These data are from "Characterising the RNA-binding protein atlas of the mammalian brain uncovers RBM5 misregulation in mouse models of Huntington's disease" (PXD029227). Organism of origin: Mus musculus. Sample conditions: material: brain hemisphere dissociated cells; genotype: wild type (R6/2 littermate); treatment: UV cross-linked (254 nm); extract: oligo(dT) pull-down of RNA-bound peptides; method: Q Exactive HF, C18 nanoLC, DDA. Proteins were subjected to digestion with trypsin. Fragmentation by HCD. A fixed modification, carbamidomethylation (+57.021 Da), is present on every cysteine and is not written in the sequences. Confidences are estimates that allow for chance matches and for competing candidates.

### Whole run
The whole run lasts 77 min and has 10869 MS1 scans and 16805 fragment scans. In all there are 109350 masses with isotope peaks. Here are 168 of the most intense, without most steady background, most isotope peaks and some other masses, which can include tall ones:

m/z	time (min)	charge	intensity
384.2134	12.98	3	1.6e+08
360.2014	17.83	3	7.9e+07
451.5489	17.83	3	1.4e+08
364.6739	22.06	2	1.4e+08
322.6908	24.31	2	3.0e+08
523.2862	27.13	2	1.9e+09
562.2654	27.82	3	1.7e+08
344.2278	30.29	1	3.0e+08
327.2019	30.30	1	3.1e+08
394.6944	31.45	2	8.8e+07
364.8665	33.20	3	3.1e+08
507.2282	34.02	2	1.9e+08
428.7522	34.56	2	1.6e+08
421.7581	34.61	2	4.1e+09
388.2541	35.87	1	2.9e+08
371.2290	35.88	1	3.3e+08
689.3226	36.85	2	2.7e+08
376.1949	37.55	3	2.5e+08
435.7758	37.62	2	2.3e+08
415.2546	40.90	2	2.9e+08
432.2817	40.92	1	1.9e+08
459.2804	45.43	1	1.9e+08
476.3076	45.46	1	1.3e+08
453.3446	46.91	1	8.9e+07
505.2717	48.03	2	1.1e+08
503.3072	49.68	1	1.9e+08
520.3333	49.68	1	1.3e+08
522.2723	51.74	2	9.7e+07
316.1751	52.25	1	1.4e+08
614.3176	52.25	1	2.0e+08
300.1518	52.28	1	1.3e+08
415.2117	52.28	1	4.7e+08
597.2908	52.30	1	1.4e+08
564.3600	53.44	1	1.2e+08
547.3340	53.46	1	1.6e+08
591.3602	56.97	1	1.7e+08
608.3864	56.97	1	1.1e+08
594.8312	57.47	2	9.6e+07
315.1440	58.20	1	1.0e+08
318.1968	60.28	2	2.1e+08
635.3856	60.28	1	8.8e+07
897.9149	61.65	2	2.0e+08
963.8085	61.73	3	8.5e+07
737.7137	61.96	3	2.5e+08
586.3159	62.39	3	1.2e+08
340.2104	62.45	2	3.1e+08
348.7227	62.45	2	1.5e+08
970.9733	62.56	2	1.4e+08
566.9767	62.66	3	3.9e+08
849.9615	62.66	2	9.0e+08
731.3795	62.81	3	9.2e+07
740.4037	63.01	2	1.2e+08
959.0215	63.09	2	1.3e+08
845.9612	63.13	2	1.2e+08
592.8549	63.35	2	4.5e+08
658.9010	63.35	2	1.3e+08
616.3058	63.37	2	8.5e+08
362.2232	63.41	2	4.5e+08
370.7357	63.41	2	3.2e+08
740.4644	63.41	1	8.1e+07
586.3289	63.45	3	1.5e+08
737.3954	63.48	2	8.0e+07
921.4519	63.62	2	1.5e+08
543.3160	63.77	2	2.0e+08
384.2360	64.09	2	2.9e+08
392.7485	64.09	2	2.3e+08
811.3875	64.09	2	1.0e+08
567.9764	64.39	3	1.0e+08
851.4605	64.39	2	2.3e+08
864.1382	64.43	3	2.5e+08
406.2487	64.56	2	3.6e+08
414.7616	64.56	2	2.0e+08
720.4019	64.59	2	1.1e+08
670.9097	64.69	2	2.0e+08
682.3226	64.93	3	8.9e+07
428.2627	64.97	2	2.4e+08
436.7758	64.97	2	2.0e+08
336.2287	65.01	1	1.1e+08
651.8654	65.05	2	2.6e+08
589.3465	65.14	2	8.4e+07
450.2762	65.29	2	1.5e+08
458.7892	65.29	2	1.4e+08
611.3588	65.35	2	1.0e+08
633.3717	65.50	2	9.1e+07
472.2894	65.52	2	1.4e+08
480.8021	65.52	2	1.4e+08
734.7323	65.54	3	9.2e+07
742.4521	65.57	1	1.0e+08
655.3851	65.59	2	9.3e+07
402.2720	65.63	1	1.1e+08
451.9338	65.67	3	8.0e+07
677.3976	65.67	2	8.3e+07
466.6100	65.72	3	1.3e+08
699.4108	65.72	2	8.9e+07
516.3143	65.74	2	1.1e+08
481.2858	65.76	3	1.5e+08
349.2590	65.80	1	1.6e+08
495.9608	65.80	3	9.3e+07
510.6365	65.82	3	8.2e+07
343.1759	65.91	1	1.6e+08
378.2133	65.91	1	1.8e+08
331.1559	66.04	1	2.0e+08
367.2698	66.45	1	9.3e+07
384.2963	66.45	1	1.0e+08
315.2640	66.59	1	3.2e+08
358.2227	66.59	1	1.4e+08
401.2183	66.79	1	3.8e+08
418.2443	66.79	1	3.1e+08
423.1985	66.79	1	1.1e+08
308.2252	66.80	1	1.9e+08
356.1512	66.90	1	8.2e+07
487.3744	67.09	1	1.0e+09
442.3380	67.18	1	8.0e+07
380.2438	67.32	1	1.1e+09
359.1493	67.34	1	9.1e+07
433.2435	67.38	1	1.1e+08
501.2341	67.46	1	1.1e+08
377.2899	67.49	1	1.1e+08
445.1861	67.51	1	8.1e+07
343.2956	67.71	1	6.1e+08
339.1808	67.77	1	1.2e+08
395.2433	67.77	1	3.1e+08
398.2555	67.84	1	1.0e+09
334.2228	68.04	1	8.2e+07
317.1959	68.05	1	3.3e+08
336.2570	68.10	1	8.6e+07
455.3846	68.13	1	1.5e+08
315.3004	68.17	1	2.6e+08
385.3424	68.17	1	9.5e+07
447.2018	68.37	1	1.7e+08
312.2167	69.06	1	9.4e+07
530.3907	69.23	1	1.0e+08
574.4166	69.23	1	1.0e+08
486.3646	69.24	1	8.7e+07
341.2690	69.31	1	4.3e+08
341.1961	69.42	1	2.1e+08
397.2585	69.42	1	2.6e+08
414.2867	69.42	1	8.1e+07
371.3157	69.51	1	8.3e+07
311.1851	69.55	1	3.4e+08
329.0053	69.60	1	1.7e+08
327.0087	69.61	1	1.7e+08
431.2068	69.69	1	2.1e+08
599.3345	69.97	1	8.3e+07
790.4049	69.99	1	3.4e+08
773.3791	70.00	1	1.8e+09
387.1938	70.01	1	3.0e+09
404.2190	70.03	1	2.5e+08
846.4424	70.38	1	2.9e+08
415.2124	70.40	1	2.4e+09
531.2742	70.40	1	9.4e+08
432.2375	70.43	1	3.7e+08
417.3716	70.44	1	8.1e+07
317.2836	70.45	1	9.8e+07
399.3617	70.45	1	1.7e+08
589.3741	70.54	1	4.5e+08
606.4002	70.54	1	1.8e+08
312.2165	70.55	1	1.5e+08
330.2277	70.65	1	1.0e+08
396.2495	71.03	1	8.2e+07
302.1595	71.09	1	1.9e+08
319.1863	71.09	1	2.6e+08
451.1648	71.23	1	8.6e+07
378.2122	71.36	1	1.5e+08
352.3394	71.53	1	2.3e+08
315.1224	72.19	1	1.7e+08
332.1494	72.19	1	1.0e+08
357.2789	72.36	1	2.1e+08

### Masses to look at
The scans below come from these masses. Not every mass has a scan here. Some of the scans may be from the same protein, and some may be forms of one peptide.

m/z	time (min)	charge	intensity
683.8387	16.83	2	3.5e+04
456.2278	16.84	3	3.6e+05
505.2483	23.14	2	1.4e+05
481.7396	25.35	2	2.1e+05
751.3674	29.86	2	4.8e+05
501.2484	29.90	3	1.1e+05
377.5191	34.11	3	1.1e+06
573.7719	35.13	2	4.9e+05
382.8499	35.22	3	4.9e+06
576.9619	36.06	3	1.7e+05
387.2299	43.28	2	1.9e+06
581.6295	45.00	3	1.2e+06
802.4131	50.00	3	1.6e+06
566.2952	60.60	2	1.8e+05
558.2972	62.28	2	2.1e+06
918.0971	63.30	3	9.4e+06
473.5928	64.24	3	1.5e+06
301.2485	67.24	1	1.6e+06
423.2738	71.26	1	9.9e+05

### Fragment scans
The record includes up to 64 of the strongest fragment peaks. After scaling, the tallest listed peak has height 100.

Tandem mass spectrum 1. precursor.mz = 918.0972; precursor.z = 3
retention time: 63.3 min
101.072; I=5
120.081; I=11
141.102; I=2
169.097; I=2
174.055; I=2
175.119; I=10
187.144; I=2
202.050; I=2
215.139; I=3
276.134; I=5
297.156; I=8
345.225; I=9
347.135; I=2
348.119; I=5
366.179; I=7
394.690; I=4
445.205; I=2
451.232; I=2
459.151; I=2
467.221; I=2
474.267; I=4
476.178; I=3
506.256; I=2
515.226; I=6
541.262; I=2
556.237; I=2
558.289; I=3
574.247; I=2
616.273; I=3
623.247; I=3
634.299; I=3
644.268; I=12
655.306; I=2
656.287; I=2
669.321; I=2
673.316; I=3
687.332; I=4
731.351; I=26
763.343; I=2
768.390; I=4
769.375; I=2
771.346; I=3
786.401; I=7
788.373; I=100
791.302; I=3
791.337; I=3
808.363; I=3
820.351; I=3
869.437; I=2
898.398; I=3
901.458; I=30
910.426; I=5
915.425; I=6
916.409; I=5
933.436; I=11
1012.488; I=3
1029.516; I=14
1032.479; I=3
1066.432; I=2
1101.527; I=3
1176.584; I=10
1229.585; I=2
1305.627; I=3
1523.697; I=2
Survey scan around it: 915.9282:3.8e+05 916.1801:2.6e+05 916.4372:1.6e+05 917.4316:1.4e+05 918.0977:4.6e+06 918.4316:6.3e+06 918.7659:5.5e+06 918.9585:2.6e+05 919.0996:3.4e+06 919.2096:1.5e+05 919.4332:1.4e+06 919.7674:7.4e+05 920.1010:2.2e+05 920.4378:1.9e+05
Peak labels: y1 +R = 175.12, y3 +GI = 345.23, y4 +E = 474.27, y5 +C = 634.30, y6 +P = 731.35, y6(2+) = 366.18, y7 +G = 788.37, y7(2+) = 394.69, y8 +I = 901.46, y8(2+) = 451.23, y9 +Q = 1029.52, y10 +F = 1176.58, y11 +E = 1305.63, y12 +W(+31.99) = 1523.70, y15(2+) +PAQ = 910.43, b2 +IT = 215.14, b6 = 558.29, b7 +E = 687.33, b8 +V = 786.40, b9 +M(+15.99) = 933.44, b11 +PA = 1101.53, b12 +Q = 1229.59, y7-NH3 = 771.35, y9-H2O(2+) = 506.26, b6-NH3 = 541.26, b7-H2O = 669.32, b8-H2O = 768.39, b8-NH3 = 769.38, b9-CH4SO = 869.44, b9-H2O = 915.43, b9-NH3 = 916.41, a2 = 187.14, internal-PA-CO = 141.10, internal-PA = 169.10, internal-FQ = 276.13, internal-PAQ = 297.16, internal-QW(+31.99) = 347.14, internal-W(+31.99)E = 348.12, internal-QW(+31.99)E = 476.18, internal-PAQW(+31.99) = 515.23, internal-QW(+31.99)EF = 623.25, internal-PAQW(+31.99)E = 644.27, internal-PAQW(+31.99)EF = 791.34, immonium Q = 101.07, immonium F = 120.08
Shortlist:
1. ITGTNAEVM(+15.99)PAQW(+31.99)EFQIGPCEGIR 90%

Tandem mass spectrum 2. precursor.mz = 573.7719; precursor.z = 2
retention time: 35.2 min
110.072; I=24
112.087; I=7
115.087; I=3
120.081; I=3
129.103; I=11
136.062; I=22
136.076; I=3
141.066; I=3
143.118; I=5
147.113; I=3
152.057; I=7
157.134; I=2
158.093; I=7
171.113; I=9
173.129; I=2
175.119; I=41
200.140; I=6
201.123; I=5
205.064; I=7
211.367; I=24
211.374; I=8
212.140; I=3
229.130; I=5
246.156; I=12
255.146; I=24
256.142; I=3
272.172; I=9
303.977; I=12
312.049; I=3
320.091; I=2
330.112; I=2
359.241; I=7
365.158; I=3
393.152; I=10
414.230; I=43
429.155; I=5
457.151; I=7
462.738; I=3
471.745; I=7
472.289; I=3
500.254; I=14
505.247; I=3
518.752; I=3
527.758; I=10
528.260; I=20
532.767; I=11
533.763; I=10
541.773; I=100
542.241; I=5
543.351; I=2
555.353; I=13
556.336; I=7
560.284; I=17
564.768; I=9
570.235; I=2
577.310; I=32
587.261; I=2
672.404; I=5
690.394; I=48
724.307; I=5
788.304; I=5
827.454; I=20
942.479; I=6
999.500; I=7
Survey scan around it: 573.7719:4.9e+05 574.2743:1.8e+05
Peak labels: y1 +R = 175.12, y2 +A = 246.16, y3 +I = 359.24, y4 +W(+31.99) = 577.31, y5 +L = 690.39, y6 +H = 827.45, y6(2+) = 414.23, y7 +D = 942.48, y7(2+) = 471.75, y8 +G = 999.50, y8(2+) = 500.25, b2 +M(+15.99)G = 205.06, b3 +D = 320.09, b4 +H = 457.15, b5 +L = 570.24, b6 +W(+31.99) = 788.30, y1-NH3 = 158.09, y2-NH3 = 229.13, y4-NH3 = 560.28, y7-H2O(2+) = 462.74, b2-CH4SO = 141.07, b4-CH4SO = 393.15, b6-CH4SO = 724.31, a4 = 429.16, a5 = 542.24, precursor-CH4SO(2+) = 541.77, precursor-H2O(2+) = 564.77, immonium H = 110.07, immonium R-NH3 = 112.09
Shortlist:
1. M(+15.99)GDHLW(+31.99)IAR 90%

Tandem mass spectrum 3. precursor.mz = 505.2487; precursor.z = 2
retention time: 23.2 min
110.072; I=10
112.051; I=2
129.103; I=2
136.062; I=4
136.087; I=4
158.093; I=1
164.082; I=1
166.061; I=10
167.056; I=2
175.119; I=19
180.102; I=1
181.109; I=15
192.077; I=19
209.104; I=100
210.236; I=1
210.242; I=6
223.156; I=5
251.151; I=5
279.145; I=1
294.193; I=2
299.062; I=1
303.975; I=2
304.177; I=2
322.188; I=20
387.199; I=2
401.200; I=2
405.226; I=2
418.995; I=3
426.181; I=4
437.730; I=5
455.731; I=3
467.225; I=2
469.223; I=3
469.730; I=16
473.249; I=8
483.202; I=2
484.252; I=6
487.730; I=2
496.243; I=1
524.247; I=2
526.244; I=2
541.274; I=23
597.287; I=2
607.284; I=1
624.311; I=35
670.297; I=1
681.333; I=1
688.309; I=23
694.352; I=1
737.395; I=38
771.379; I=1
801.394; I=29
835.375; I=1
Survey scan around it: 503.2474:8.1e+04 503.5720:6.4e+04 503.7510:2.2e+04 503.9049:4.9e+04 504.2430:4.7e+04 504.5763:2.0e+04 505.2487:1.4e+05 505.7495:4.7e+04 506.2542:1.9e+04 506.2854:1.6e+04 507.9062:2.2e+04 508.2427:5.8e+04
Peak labels: y1 +R = 175.12, y3 +PD = 387.20, y4 +P = 484.25, y5 +G = 541.27, y6 +M(+15.99) = 688.31, y7 +I = 801.39, y7(2+) = 401.20, y8(2+) +H = 469.73, b2 +AH = 209.10, b3 +I = 322.19, b4 +M(+15.99) = 469.22, b5 +G = 526.24, b8 +PPD = 835.38, y1-NH3 = 158.09, y4-NH3 = 467.23, y5-NH3 = 524.25, y6-CH4SO = 624.31, y6-H2O = 670.30, y7-CH4SO = 737.40, y8-CH4SO(2+) = 437.73, b3-H2O = 304.18, b4-CH4SO = 405.23, b8-CH4SO = 771.38, a2 = 181.11, a3 = 294.19, precursor-CH4SO(2+) = 473.25, precursor-H2O(2+) = 496.24, internal-HI-CO = 223.16, internal-HI = 251.15, immonium H = 110.07
Shortlist:
1. AHIM(+15.99)GPPDR 99%

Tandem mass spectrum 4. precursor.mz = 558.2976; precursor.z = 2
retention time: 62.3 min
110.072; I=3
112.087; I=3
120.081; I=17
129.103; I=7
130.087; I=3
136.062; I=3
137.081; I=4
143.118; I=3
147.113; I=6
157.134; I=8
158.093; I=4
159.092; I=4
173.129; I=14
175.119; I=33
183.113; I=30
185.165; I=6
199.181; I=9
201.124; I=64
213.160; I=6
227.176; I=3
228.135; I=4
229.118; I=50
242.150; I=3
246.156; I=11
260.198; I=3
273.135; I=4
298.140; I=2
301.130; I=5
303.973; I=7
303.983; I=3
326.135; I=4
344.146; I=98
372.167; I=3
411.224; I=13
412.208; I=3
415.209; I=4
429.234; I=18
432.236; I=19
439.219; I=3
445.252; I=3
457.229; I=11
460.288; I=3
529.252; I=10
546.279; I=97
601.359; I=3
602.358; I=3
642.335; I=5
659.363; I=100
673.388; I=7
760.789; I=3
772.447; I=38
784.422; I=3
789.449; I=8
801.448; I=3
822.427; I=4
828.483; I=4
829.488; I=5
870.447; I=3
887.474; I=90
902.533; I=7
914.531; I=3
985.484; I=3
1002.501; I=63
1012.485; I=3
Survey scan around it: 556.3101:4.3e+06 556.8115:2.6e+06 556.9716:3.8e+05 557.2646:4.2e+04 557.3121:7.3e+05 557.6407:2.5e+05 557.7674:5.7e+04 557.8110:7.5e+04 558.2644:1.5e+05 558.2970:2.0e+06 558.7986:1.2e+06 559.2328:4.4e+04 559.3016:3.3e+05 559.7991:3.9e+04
Peak labels: y1 +R = 175.12, y2 +A = 246.16, y3 +W = 432.24, y4 +N = 546.28, y5 +I = 659.36, y6 +L = 772.45, y7 +D = 887.47, y8 +D = 1002.50, b2 +LD = 229.12, b3 +D = 344.15, b4 +L = 457.23, y1-NH3 = 158.09, y3-NH3 = 415.21, y4-NH3 = 529.25, y5-NH3 = 642.34, y8-NH3 = 985.48, b3-H2O = 326.14, b4-H2O = 439.22, a2 = 201.12, a4 = 429.23, internal-LI-CO = 199.18, internal-LI = 227.18, internal-IN = 228.14, internal-NW-CO = 273.14, internal-NW = 301.13, internal-NWA = 372.17, immonium R-NH3 = 112.09, immonium W = 159.09
Shortlist:
1. LDDLINWAR 99%

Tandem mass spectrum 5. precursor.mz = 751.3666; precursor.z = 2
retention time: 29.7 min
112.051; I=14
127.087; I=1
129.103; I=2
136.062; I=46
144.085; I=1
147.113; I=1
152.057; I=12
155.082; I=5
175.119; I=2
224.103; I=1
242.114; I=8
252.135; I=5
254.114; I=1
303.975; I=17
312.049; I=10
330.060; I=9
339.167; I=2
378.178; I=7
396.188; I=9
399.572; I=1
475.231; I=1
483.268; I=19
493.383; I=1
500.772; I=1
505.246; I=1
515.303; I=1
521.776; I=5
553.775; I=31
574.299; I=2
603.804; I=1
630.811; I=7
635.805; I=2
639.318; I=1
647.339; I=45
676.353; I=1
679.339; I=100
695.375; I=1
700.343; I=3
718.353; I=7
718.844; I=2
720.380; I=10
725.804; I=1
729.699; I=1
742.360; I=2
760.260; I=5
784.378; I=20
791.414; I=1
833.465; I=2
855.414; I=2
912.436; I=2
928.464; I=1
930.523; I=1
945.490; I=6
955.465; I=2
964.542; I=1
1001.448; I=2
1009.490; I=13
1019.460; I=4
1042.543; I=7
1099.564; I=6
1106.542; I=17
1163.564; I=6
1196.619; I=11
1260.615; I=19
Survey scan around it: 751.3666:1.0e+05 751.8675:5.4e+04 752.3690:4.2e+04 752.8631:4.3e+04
Peak labels: y1 +R = 175.12, y5 = 483.27, y8 +PGM(+15.99) = 784.38, y9 +A = 855.41, y10 +G = 912.44, y11 +P = 1009.49, y11(2+) = 505.25, y12 +P = 1106.54, y12(2+) = 553.78, y13 +G = 1163.56, y14 +P = 1260.62, y14(2+) = 630.81, y15(2+) +P = 679.34, b3 +SGP = 242.11, b4 +P = 339.17, b5 +G = 396.19, b9 = 718.35, b12 +PGM(+15.99) = 1019.46, y8-CH4SO = 720.38, y9-CH4SO = 791.41, y11-CH4SO = 945.49, y12-CH4SO = 1042.54, y12-CH4SO(2+) = 521.78, y13-CH4SO = 1099.56, y14-CH4SO = 1196.62, y15-CH4SO(2+) = 647.34, b3-H2O = 224.10, b5-H2O = 378.18, b6-H2O = 475.23, b9-H2O = 700.34, b12-CH4SO = 955.47, b12-H2O = 1001.45, precursor-H2O(2+) = 742.36, internal-GP-CO = 127.09, internal-GP = 155.08, internal-GPP = 252.14
Shortlist:
1. SGPPGPPGAPGM(+15.99)PPGGR 99%

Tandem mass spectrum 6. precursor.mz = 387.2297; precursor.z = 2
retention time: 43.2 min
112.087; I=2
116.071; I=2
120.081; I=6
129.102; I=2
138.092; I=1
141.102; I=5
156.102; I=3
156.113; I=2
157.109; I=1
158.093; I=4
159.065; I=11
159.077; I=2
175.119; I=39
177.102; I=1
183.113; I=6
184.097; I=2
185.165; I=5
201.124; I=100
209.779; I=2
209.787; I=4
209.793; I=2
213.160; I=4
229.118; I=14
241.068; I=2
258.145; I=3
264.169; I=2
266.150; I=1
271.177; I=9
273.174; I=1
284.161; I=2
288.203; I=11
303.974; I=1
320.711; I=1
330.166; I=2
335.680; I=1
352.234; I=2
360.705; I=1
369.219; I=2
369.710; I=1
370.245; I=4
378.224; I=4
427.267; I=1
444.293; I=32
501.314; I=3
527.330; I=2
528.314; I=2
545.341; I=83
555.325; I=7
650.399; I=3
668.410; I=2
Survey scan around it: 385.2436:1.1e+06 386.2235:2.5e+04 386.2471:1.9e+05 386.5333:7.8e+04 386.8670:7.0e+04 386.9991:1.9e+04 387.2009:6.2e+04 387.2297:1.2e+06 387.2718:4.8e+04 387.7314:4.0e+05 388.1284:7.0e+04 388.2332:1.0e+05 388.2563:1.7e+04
Peak labels: y1 +R = 175.12, y2 +L = 288.20, y4 +GV = 444.29, y5 +T = 545.34, y5(2+) = 273.17, b2 +DL = 229.12, b3 +T = 330.17, y1-H2O = 157.11, y1-NH3 = 158.09, y2-NH3 = 271.18, y3-NH3 = 370.25, y4-NH3 = 427.27, y5-H2O = 527.33, y5-NH3 = 528.31, y5-H2O(2+) = 264.17, y6-H2O(2+) = 320.71, a2 = 201.12, precursor-H2O(2+) = 378.22, internal-TG = 159.08, internal-VL-CO = 185.17, internal-VL = 213.16, internal-TGV = 258.15, immonium R-NH3 = 112.09
Shortlist:
1. DLTGVLR 80%

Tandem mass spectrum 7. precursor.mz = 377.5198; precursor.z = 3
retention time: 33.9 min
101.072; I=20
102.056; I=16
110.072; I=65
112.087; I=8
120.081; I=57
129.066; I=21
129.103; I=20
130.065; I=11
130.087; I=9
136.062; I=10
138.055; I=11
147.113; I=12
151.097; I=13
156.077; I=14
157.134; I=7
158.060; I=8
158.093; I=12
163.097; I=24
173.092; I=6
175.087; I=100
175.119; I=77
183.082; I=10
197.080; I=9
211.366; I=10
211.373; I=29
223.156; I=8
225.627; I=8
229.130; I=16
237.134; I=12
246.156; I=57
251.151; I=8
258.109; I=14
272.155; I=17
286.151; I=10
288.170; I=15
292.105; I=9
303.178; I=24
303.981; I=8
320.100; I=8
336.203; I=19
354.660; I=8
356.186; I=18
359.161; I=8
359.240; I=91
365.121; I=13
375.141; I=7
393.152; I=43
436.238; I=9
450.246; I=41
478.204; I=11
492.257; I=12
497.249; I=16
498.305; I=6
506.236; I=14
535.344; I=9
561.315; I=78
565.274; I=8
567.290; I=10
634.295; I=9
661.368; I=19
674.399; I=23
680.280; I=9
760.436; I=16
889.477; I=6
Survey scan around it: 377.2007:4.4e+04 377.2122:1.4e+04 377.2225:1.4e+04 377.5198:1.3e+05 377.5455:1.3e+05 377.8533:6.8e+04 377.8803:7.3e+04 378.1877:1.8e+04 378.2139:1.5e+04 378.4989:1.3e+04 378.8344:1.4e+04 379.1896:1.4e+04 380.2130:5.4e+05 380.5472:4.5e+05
Compared with scan 2, this peptide measures about 15.99 Da lighter. Recurring here: scan 2's y1, y2 and y3. Shifted by that mass, divided by the ion's charge: scan 2's y4 to 561.32, y5 to 674.40, y8(2+) to 492.26.
Peak labels: y1 +R = 175.12, y2 +A = 246.16, y3 +I = 359.24, y4 +W(+15.99) = 561.32, y5 +L = 674.40, y8(2+) +GDH = 492.26, y1-NH3 = 158.09, y2-NH3 = 229.13, b4-CH4SO = 393.15, b5-CH4SO = 506.24, precursor-CH4SO(3+) = 356.19, immonium H = 110.07, immonium R-NH3 = 112.09
Shortlist:
1. M(+15.99)GDHLW(+15.99)IAR 90%

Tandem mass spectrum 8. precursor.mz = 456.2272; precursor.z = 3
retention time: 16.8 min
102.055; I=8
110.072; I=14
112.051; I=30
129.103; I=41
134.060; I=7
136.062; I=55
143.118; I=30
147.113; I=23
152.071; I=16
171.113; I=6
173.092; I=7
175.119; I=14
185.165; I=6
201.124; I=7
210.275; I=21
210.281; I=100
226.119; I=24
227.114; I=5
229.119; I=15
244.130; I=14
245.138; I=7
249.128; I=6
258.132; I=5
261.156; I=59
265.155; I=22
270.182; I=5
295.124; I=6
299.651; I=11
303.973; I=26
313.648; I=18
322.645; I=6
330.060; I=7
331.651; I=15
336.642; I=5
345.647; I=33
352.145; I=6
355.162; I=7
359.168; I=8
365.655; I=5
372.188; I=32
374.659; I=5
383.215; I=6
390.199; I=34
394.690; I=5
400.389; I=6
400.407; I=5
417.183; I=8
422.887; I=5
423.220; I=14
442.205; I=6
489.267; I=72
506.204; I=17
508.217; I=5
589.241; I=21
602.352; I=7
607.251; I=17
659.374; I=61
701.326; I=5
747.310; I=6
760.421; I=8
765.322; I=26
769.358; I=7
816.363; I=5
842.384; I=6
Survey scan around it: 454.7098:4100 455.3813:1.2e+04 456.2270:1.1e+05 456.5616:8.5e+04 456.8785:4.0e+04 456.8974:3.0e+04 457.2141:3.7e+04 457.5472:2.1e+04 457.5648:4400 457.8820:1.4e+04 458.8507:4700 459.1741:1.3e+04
Peak labels: y1 +K = 147.11, y2 +N = 261.16, y3 +E = 390.20, y4 +V = 489.27, y4(2+) = 245.14, y5 +I = 602.35, y6 +G = 659.37, y7 +T = 760.42, b3 +SRD = 359.17, b4 +M(+15.99) = 506.20, b5 +T = 607.25, b7 +TG = 765.32, y1-H2O = 129.10, y2-NH3 = 244.13, y3-H2O = 372.19, b2-NH3 = 227.11, b4-CH4SO = 442.21, b5-H2O = 589.24, b5-H2O(2+) = 295.12, b6-H2O(2+) = 345.65, b7-CH4SO = 701.33, b7-H2O = 747.31, internal-GI-CO = 143.12, internal-GI = 171.11, internal-VE-CO = 201.12, internal-VE = 229.12, internal-GIV = 270.18, immonium E = 102.06
Shortlist:
1. SRDM(+15.99)TTGIVENK 99%

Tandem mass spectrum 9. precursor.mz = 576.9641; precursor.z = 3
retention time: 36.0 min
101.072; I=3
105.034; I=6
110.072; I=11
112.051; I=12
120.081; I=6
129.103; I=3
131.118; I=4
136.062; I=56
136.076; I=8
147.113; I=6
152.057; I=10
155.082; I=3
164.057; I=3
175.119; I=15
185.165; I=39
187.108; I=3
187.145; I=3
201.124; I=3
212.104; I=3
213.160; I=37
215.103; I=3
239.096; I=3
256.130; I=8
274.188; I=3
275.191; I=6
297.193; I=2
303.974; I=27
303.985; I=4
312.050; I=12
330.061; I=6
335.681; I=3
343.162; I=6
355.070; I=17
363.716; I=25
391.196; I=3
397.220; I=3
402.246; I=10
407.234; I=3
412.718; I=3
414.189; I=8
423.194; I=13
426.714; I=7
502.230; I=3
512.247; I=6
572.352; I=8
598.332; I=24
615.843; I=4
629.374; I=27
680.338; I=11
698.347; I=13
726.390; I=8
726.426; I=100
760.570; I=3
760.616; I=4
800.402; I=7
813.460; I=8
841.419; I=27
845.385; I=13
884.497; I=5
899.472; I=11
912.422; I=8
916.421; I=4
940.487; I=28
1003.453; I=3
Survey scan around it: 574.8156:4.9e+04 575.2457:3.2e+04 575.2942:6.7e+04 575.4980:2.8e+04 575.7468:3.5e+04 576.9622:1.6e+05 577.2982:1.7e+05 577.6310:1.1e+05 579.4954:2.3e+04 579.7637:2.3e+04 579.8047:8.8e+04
Peak labels: y1 +R = 175.12, y2 +V = 274.19, y4 +GA = 402.25, y6 +GL = 572.35, y7 +G = 629.37, y8 +P = 726.43, y8(2+) = 363.72, y9 +S = 813.46, y9(2+) = 407.23, y10 +A = 884.50, b5 = 512.25, b7 +SV = 698.35, b8 +M(+15.99) = 845.39, b8(2+) = 423.19, b9 +A = 916.42, b10 +S = 1003.45, b10(2+) = 502.23, b7-H2O = 680.34, b8-H2O(2+) = 414.19, internal-PGG = 212.10, internal-ASP = 256.13, immonium H = 110.07
Shortlist:
1. SSLHSSVM(+15.99)ASPGGLGAVR 99%

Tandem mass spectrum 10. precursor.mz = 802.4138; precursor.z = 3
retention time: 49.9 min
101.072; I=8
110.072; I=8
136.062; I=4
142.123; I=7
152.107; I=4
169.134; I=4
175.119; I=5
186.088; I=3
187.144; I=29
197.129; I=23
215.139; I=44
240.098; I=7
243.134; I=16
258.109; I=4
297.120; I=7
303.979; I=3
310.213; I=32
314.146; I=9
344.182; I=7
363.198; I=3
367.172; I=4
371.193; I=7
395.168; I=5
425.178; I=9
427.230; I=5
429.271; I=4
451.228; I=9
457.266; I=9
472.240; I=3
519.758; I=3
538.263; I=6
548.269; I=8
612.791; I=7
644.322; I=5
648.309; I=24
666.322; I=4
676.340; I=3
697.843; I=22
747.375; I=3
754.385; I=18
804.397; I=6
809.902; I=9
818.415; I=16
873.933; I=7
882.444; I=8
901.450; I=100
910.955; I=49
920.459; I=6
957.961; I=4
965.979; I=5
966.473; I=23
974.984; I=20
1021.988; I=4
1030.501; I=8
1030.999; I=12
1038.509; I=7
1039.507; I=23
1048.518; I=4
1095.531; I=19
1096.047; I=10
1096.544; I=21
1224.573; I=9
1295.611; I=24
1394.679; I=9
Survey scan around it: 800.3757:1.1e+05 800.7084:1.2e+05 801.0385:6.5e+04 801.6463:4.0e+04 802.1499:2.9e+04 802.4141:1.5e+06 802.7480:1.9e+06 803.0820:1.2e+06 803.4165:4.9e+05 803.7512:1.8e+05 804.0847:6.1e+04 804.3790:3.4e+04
Peak labels: y1 +R = 175.12, y3 +ST = 363.20, y6 +NQA = 676.34, y7 +A = 747.38, y8 +G = 804.40, y9 +P = 901.45, y9(2+) = 451.23, y10 +H = 1038.51, y10(2+) = 519.76, y11 +G = 1095.53, y11(2+) = 548.27, y12 +E = 1224.57, y12(2+) = 612.79, y13 +A = 1295.61, y13(2+) = 648.31, y14 +V = 1394.68, y14(2+) = 697.84, y15(2+) +L = 754.39, y16(2+) +Q = 818.42, y17(2+) +Q = 882.44, y18(2+) +G = 910.96, y19(2+) +Q = 974.98, y20(2+) +E = 1039.51, y21(2+) +L = 1096.05, b2 +LT = 215.14, b4 +LE = 457.27, y16-NH3(2+) = 809.90, y17-NH3(2+) = 873.93, y19-H2O(2+) = 965.98, y19-NH3(2+) = 966.47, y20-H2O(2+) = 1030.50, y20-NH3(2+) = 1031.00, b2-H2O = 197.13, b3-H2O = 310.21, a2 = 187.14, a4 = 429.27, internal-QG = 186.09, internal-EQ-H2O = 240.10, internal-LE = 243.13, internal-EQ = 258.11, internal-QGQ = 314.15, internal-TLE = 344.18, internal-LEQ = 371.19, internal-AEGH = 395.17, internal-GQQL = 427.23, internal-TLEQ = 472.24, immonium Q = 101.07, immonium H = 110.07, y21(2+) iso1 = 1096.54
Shortlist:
1. LTLEQGQQLVAEGHPGANQASTR 99%

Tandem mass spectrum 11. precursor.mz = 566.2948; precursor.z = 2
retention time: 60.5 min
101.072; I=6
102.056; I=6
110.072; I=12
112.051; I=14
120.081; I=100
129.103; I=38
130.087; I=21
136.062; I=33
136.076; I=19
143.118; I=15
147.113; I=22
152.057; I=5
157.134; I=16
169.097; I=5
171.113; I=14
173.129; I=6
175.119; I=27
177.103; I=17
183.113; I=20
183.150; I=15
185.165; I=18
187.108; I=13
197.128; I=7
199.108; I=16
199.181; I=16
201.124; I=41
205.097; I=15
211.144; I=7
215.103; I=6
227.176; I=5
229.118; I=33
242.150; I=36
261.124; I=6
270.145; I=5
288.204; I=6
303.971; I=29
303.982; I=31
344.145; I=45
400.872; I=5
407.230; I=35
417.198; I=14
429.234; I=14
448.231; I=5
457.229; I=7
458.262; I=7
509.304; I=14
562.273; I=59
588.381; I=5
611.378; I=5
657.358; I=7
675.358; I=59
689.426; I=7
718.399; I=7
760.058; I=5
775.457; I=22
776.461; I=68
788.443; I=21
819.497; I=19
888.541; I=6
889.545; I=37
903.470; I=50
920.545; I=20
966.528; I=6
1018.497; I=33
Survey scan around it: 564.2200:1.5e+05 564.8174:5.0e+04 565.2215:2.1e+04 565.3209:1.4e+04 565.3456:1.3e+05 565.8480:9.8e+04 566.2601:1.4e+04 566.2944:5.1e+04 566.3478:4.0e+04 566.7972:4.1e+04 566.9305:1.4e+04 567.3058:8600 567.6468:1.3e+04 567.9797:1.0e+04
Against scan 4, the neutral mass is about 15.99 Da heavier. Recurring here: scan 4's b2, b3, b4 and y1. Moved by the same mass: scan 4's y3 to 448.23, y4 to 562.27, y5 to 675.36, y6 to 788.44, y7 to 903.47.
Peak labels: y1 +R = 175.12, y3 +W(+15.99)A = 448.23, y4 +N = 562.27, y5 +I = 675.36, y6 +L = 788.44, y7 +D = 903.47, y8 +D = 1018.50, b2 +LD = 229.12, b3 +D = 344.15, b4 +L = 457.23, a2 = 201.12, a4 = 429.23
Shortlist:
1. LDDLINW(+15.99)AR 75%

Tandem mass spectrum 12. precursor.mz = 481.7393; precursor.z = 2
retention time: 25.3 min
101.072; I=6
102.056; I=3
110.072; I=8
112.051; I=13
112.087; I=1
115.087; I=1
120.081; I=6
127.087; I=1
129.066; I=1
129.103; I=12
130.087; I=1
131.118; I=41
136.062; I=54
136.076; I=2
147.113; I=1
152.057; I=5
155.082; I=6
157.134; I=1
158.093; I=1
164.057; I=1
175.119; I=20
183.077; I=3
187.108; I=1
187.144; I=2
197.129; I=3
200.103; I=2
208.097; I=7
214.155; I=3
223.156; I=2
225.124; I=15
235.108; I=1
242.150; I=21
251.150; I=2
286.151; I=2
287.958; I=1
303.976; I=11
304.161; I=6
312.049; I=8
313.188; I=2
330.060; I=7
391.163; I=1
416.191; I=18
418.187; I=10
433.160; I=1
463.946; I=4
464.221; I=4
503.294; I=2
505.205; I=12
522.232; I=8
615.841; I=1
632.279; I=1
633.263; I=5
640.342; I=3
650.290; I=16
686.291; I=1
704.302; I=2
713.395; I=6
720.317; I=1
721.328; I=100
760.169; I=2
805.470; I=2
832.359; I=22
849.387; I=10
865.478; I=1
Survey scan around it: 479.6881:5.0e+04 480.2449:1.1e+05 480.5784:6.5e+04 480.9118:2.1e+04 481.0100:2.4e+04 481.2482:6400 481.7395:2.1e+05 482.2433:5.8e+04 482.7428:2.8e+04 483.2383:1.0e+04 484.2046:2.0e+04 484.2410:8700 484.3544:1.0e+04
Peak labels: y1 +R = 175.12, y2 +E = 304.16, y3 +W(+31.99) = 522.23, y4 +Q = 650.29, y5 +A = 721.33, y6 +Q = 849.39, b2 +LQ = 242.15, b3 +A = 313.19, y1-NH3 = 158.09, y2-H2O = 286.15, y3-NH3 = 505.21, y4-H2O = 632.28, y4-NH3 = 633.26, y5-NH3 = 704.30, y6-NH3 = 832.36, y6-H2O(2+) = 416.19, b2-NH3 = 225.12, a2 = 214.16, internal-QA = 200.10, immonium Q = 101.07, immonium E = 102.06, immonium R-NH3 = 112.09
Shortlist:
1. LQAQW(+31.99)ER 90%

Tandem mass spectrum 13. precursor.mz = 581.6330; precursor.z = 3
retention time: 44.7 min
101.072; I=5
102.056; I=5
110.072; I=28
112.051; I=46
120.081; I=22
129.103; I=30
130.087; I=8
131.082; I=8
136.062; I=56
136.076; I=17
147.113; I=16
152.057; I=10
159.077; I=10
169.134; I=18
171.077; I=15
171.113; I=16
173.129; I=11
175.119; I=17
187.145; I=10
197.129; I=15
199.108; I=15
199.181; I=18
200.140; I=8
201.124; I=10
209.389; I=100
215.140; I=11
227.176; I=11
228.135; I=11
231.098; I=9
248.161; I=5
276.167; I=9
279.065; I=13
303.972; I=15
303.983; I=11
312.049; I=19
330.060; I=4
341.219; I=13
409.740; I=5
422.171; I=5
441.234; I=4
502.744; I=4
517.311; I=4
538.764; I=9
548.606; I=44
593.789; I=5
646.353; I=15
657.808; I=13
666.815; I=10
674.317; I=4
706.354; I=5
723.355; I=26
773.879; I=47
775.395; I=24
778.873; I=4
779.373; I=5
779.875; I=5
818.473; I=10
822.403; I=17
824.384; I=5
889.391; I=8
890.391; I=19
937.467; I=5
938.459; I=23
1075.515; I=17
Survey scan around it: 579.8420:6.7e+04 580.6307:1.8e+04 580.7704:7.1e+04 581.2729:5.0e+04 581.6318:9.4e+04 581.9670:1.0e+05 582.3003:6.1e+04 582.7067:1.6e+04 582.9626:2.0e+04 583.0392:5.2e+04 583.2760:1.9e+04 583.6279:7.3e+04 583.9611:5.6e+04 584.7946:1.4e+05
Peak labels: y1 +R = 175.12, y2 +T = 276.17, y4 +LQ = 517.31, y5 +E = 646.35, y6 +E = 775.40, y7 +Y = 938.46, y8 +H = 1075.52, y10(2+) +EQ = 666.82, y11(2+) +L = 723.36, y12(2+) +T = 773.88, y13(2+) +P = 822.40, y13(3+) = 548.61, b2 +VP = 197.13, y10-H2O(2+) = 657.81, a2 = 169.13, internal-PTLE = 441.23, internal-PTLEQH = 706.35, immonium Q = 101.07, immonium E = 102.06, immonium H = 110.07, immonium Y = 136.08
Shortlist:
1. VPTLEQHYEELQTR 99%

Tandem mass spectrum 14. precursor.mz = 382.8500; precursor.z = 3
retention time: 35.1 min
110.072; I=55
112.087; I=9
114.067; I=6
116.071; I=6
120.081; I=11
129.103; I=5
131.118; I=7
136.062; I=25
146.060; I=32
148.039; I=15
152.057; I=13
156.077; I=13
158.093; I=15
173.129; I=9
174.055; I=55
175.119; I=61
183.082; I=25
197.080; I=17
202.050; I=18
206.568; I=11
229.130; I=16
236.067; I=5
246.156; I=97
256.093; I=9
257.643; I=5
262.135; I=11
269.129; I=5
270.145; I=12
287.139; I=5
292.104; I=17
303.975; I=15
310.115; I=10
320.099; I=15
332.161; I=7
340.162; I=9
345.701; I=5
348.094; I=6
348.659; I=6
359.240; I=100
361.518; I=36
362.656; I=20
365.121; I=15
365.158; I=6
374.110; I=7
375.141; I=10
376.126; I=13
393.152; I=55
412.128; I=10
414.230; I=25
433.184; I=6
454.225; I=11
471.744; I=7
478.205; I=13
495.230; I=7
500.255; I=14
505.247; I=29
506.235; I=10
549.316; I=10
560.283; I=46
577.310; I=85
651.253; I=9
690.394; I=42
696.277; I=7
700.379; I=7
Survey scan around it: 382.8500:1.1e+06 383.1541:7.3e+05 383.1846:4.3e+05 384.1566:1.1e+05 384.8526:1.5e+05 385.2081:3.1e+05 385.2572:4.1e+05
Same neutral mass as scan 2, at another charge and at about the same time. Shared peaks include that scan's y1, y2, y3, y4, y5, y6(2+), y7(2+) and y8(2+).
Peak labels: y1 +R = 175.12, y2 +A = 246.16, y3 +I = 359.24, y4 +W(+31.99) = 577.31, y5 +L = 690.39, y5(2+) = 345.70, y6(2+) +H = 414.23, y7(2+) +D = 471.74, y8(2+) +G = 500.26, y1-NH3 = 158.09, y2-NH3 = 229.13, y4-NH3 = 560.28, b3-CH4SO = 256.09, b4-CH4SO = 393.15, b5-CH4SO = 506.24, precursor-CH4SO(3+) = 361.52, internal-GDH = 310.12, internal-LW(+31.99) = 332.16, immonium H = 110.07, immonium R-NH3 = 112.09
Shortlist:
1. M(+15.99)GDHLW(+31.99)IAR 90%

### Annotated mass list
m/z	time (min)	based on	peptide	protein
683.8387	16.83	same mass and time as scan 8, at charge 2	SRDM(+15.99)TTGIVENK	Gnaz
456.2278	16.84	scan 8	SRDM(+15.99)TTGIVENK	Gnaz
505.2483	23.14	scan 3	AHIM(+15.99)GPPDR	Khsrp
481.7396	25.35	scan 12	LQAQW(+31.99)ER	Sptbn2
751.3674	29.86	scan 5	SGPPGPPGAPGM(+15.99)PPGGR	Khsrp
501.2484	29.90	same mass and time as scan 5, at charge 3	SGPPGPPGAPGM(+15.99)PPGGR	Khsrp
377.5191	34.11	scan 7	M(+15.99)GDHLW(+15.99)IAR	Glul
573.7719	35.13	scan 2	M(+15.99)GDHLW(+31.99)IAR	Glul
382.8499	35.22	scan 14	M(+15.99)GDHLW(+31.99)IAR	Glul
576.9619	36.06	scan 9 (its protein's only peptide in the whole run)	SSLHSSVM(+15.99)ASPGGLGAVR	Anln (rests on one peptide)
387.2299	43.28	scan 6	DLTGVLR (uncertain)	Sptbn2, if the peptide is right
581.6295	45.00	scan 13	VPTLEQHYEELQTR	a variant or close relative of Sptbn2
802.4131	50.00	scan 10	LTLEQGQQLVAEGHPGANQASTR	Sptbn2
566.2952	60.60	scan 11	LDDLINW(+15.99)AR (uncertain)	Ndufs7, if the peptide is right
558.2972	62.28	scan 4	LDDLINWAR	Ndufs7
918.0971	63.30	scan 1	ITGTNAEVM(+15.99)PAQW(+31.99)EFQIGPCEGIR	Glul
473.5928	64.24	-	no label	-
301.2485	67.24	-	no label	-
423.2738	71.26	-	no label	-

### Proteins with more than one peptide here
- Scans 1, 2, 7 and 14: 2 peptides of Glutamine synthetase (Glul, P15105). These scans cover residues 190-222 of its 373 residues.
- Scans 3 and 5: 2 peptides of Far upstream element-binding protein 2 (Khsrp, Q3U0V1). These scans cover residues 371-379 and 396-412 of its 748 residues.
- Scans 10, 12 and 13: 3 peptides of Spectrin beta chain (Sptbn2, Q68FG2) or of its close relatives. Scan 6 may belong here too.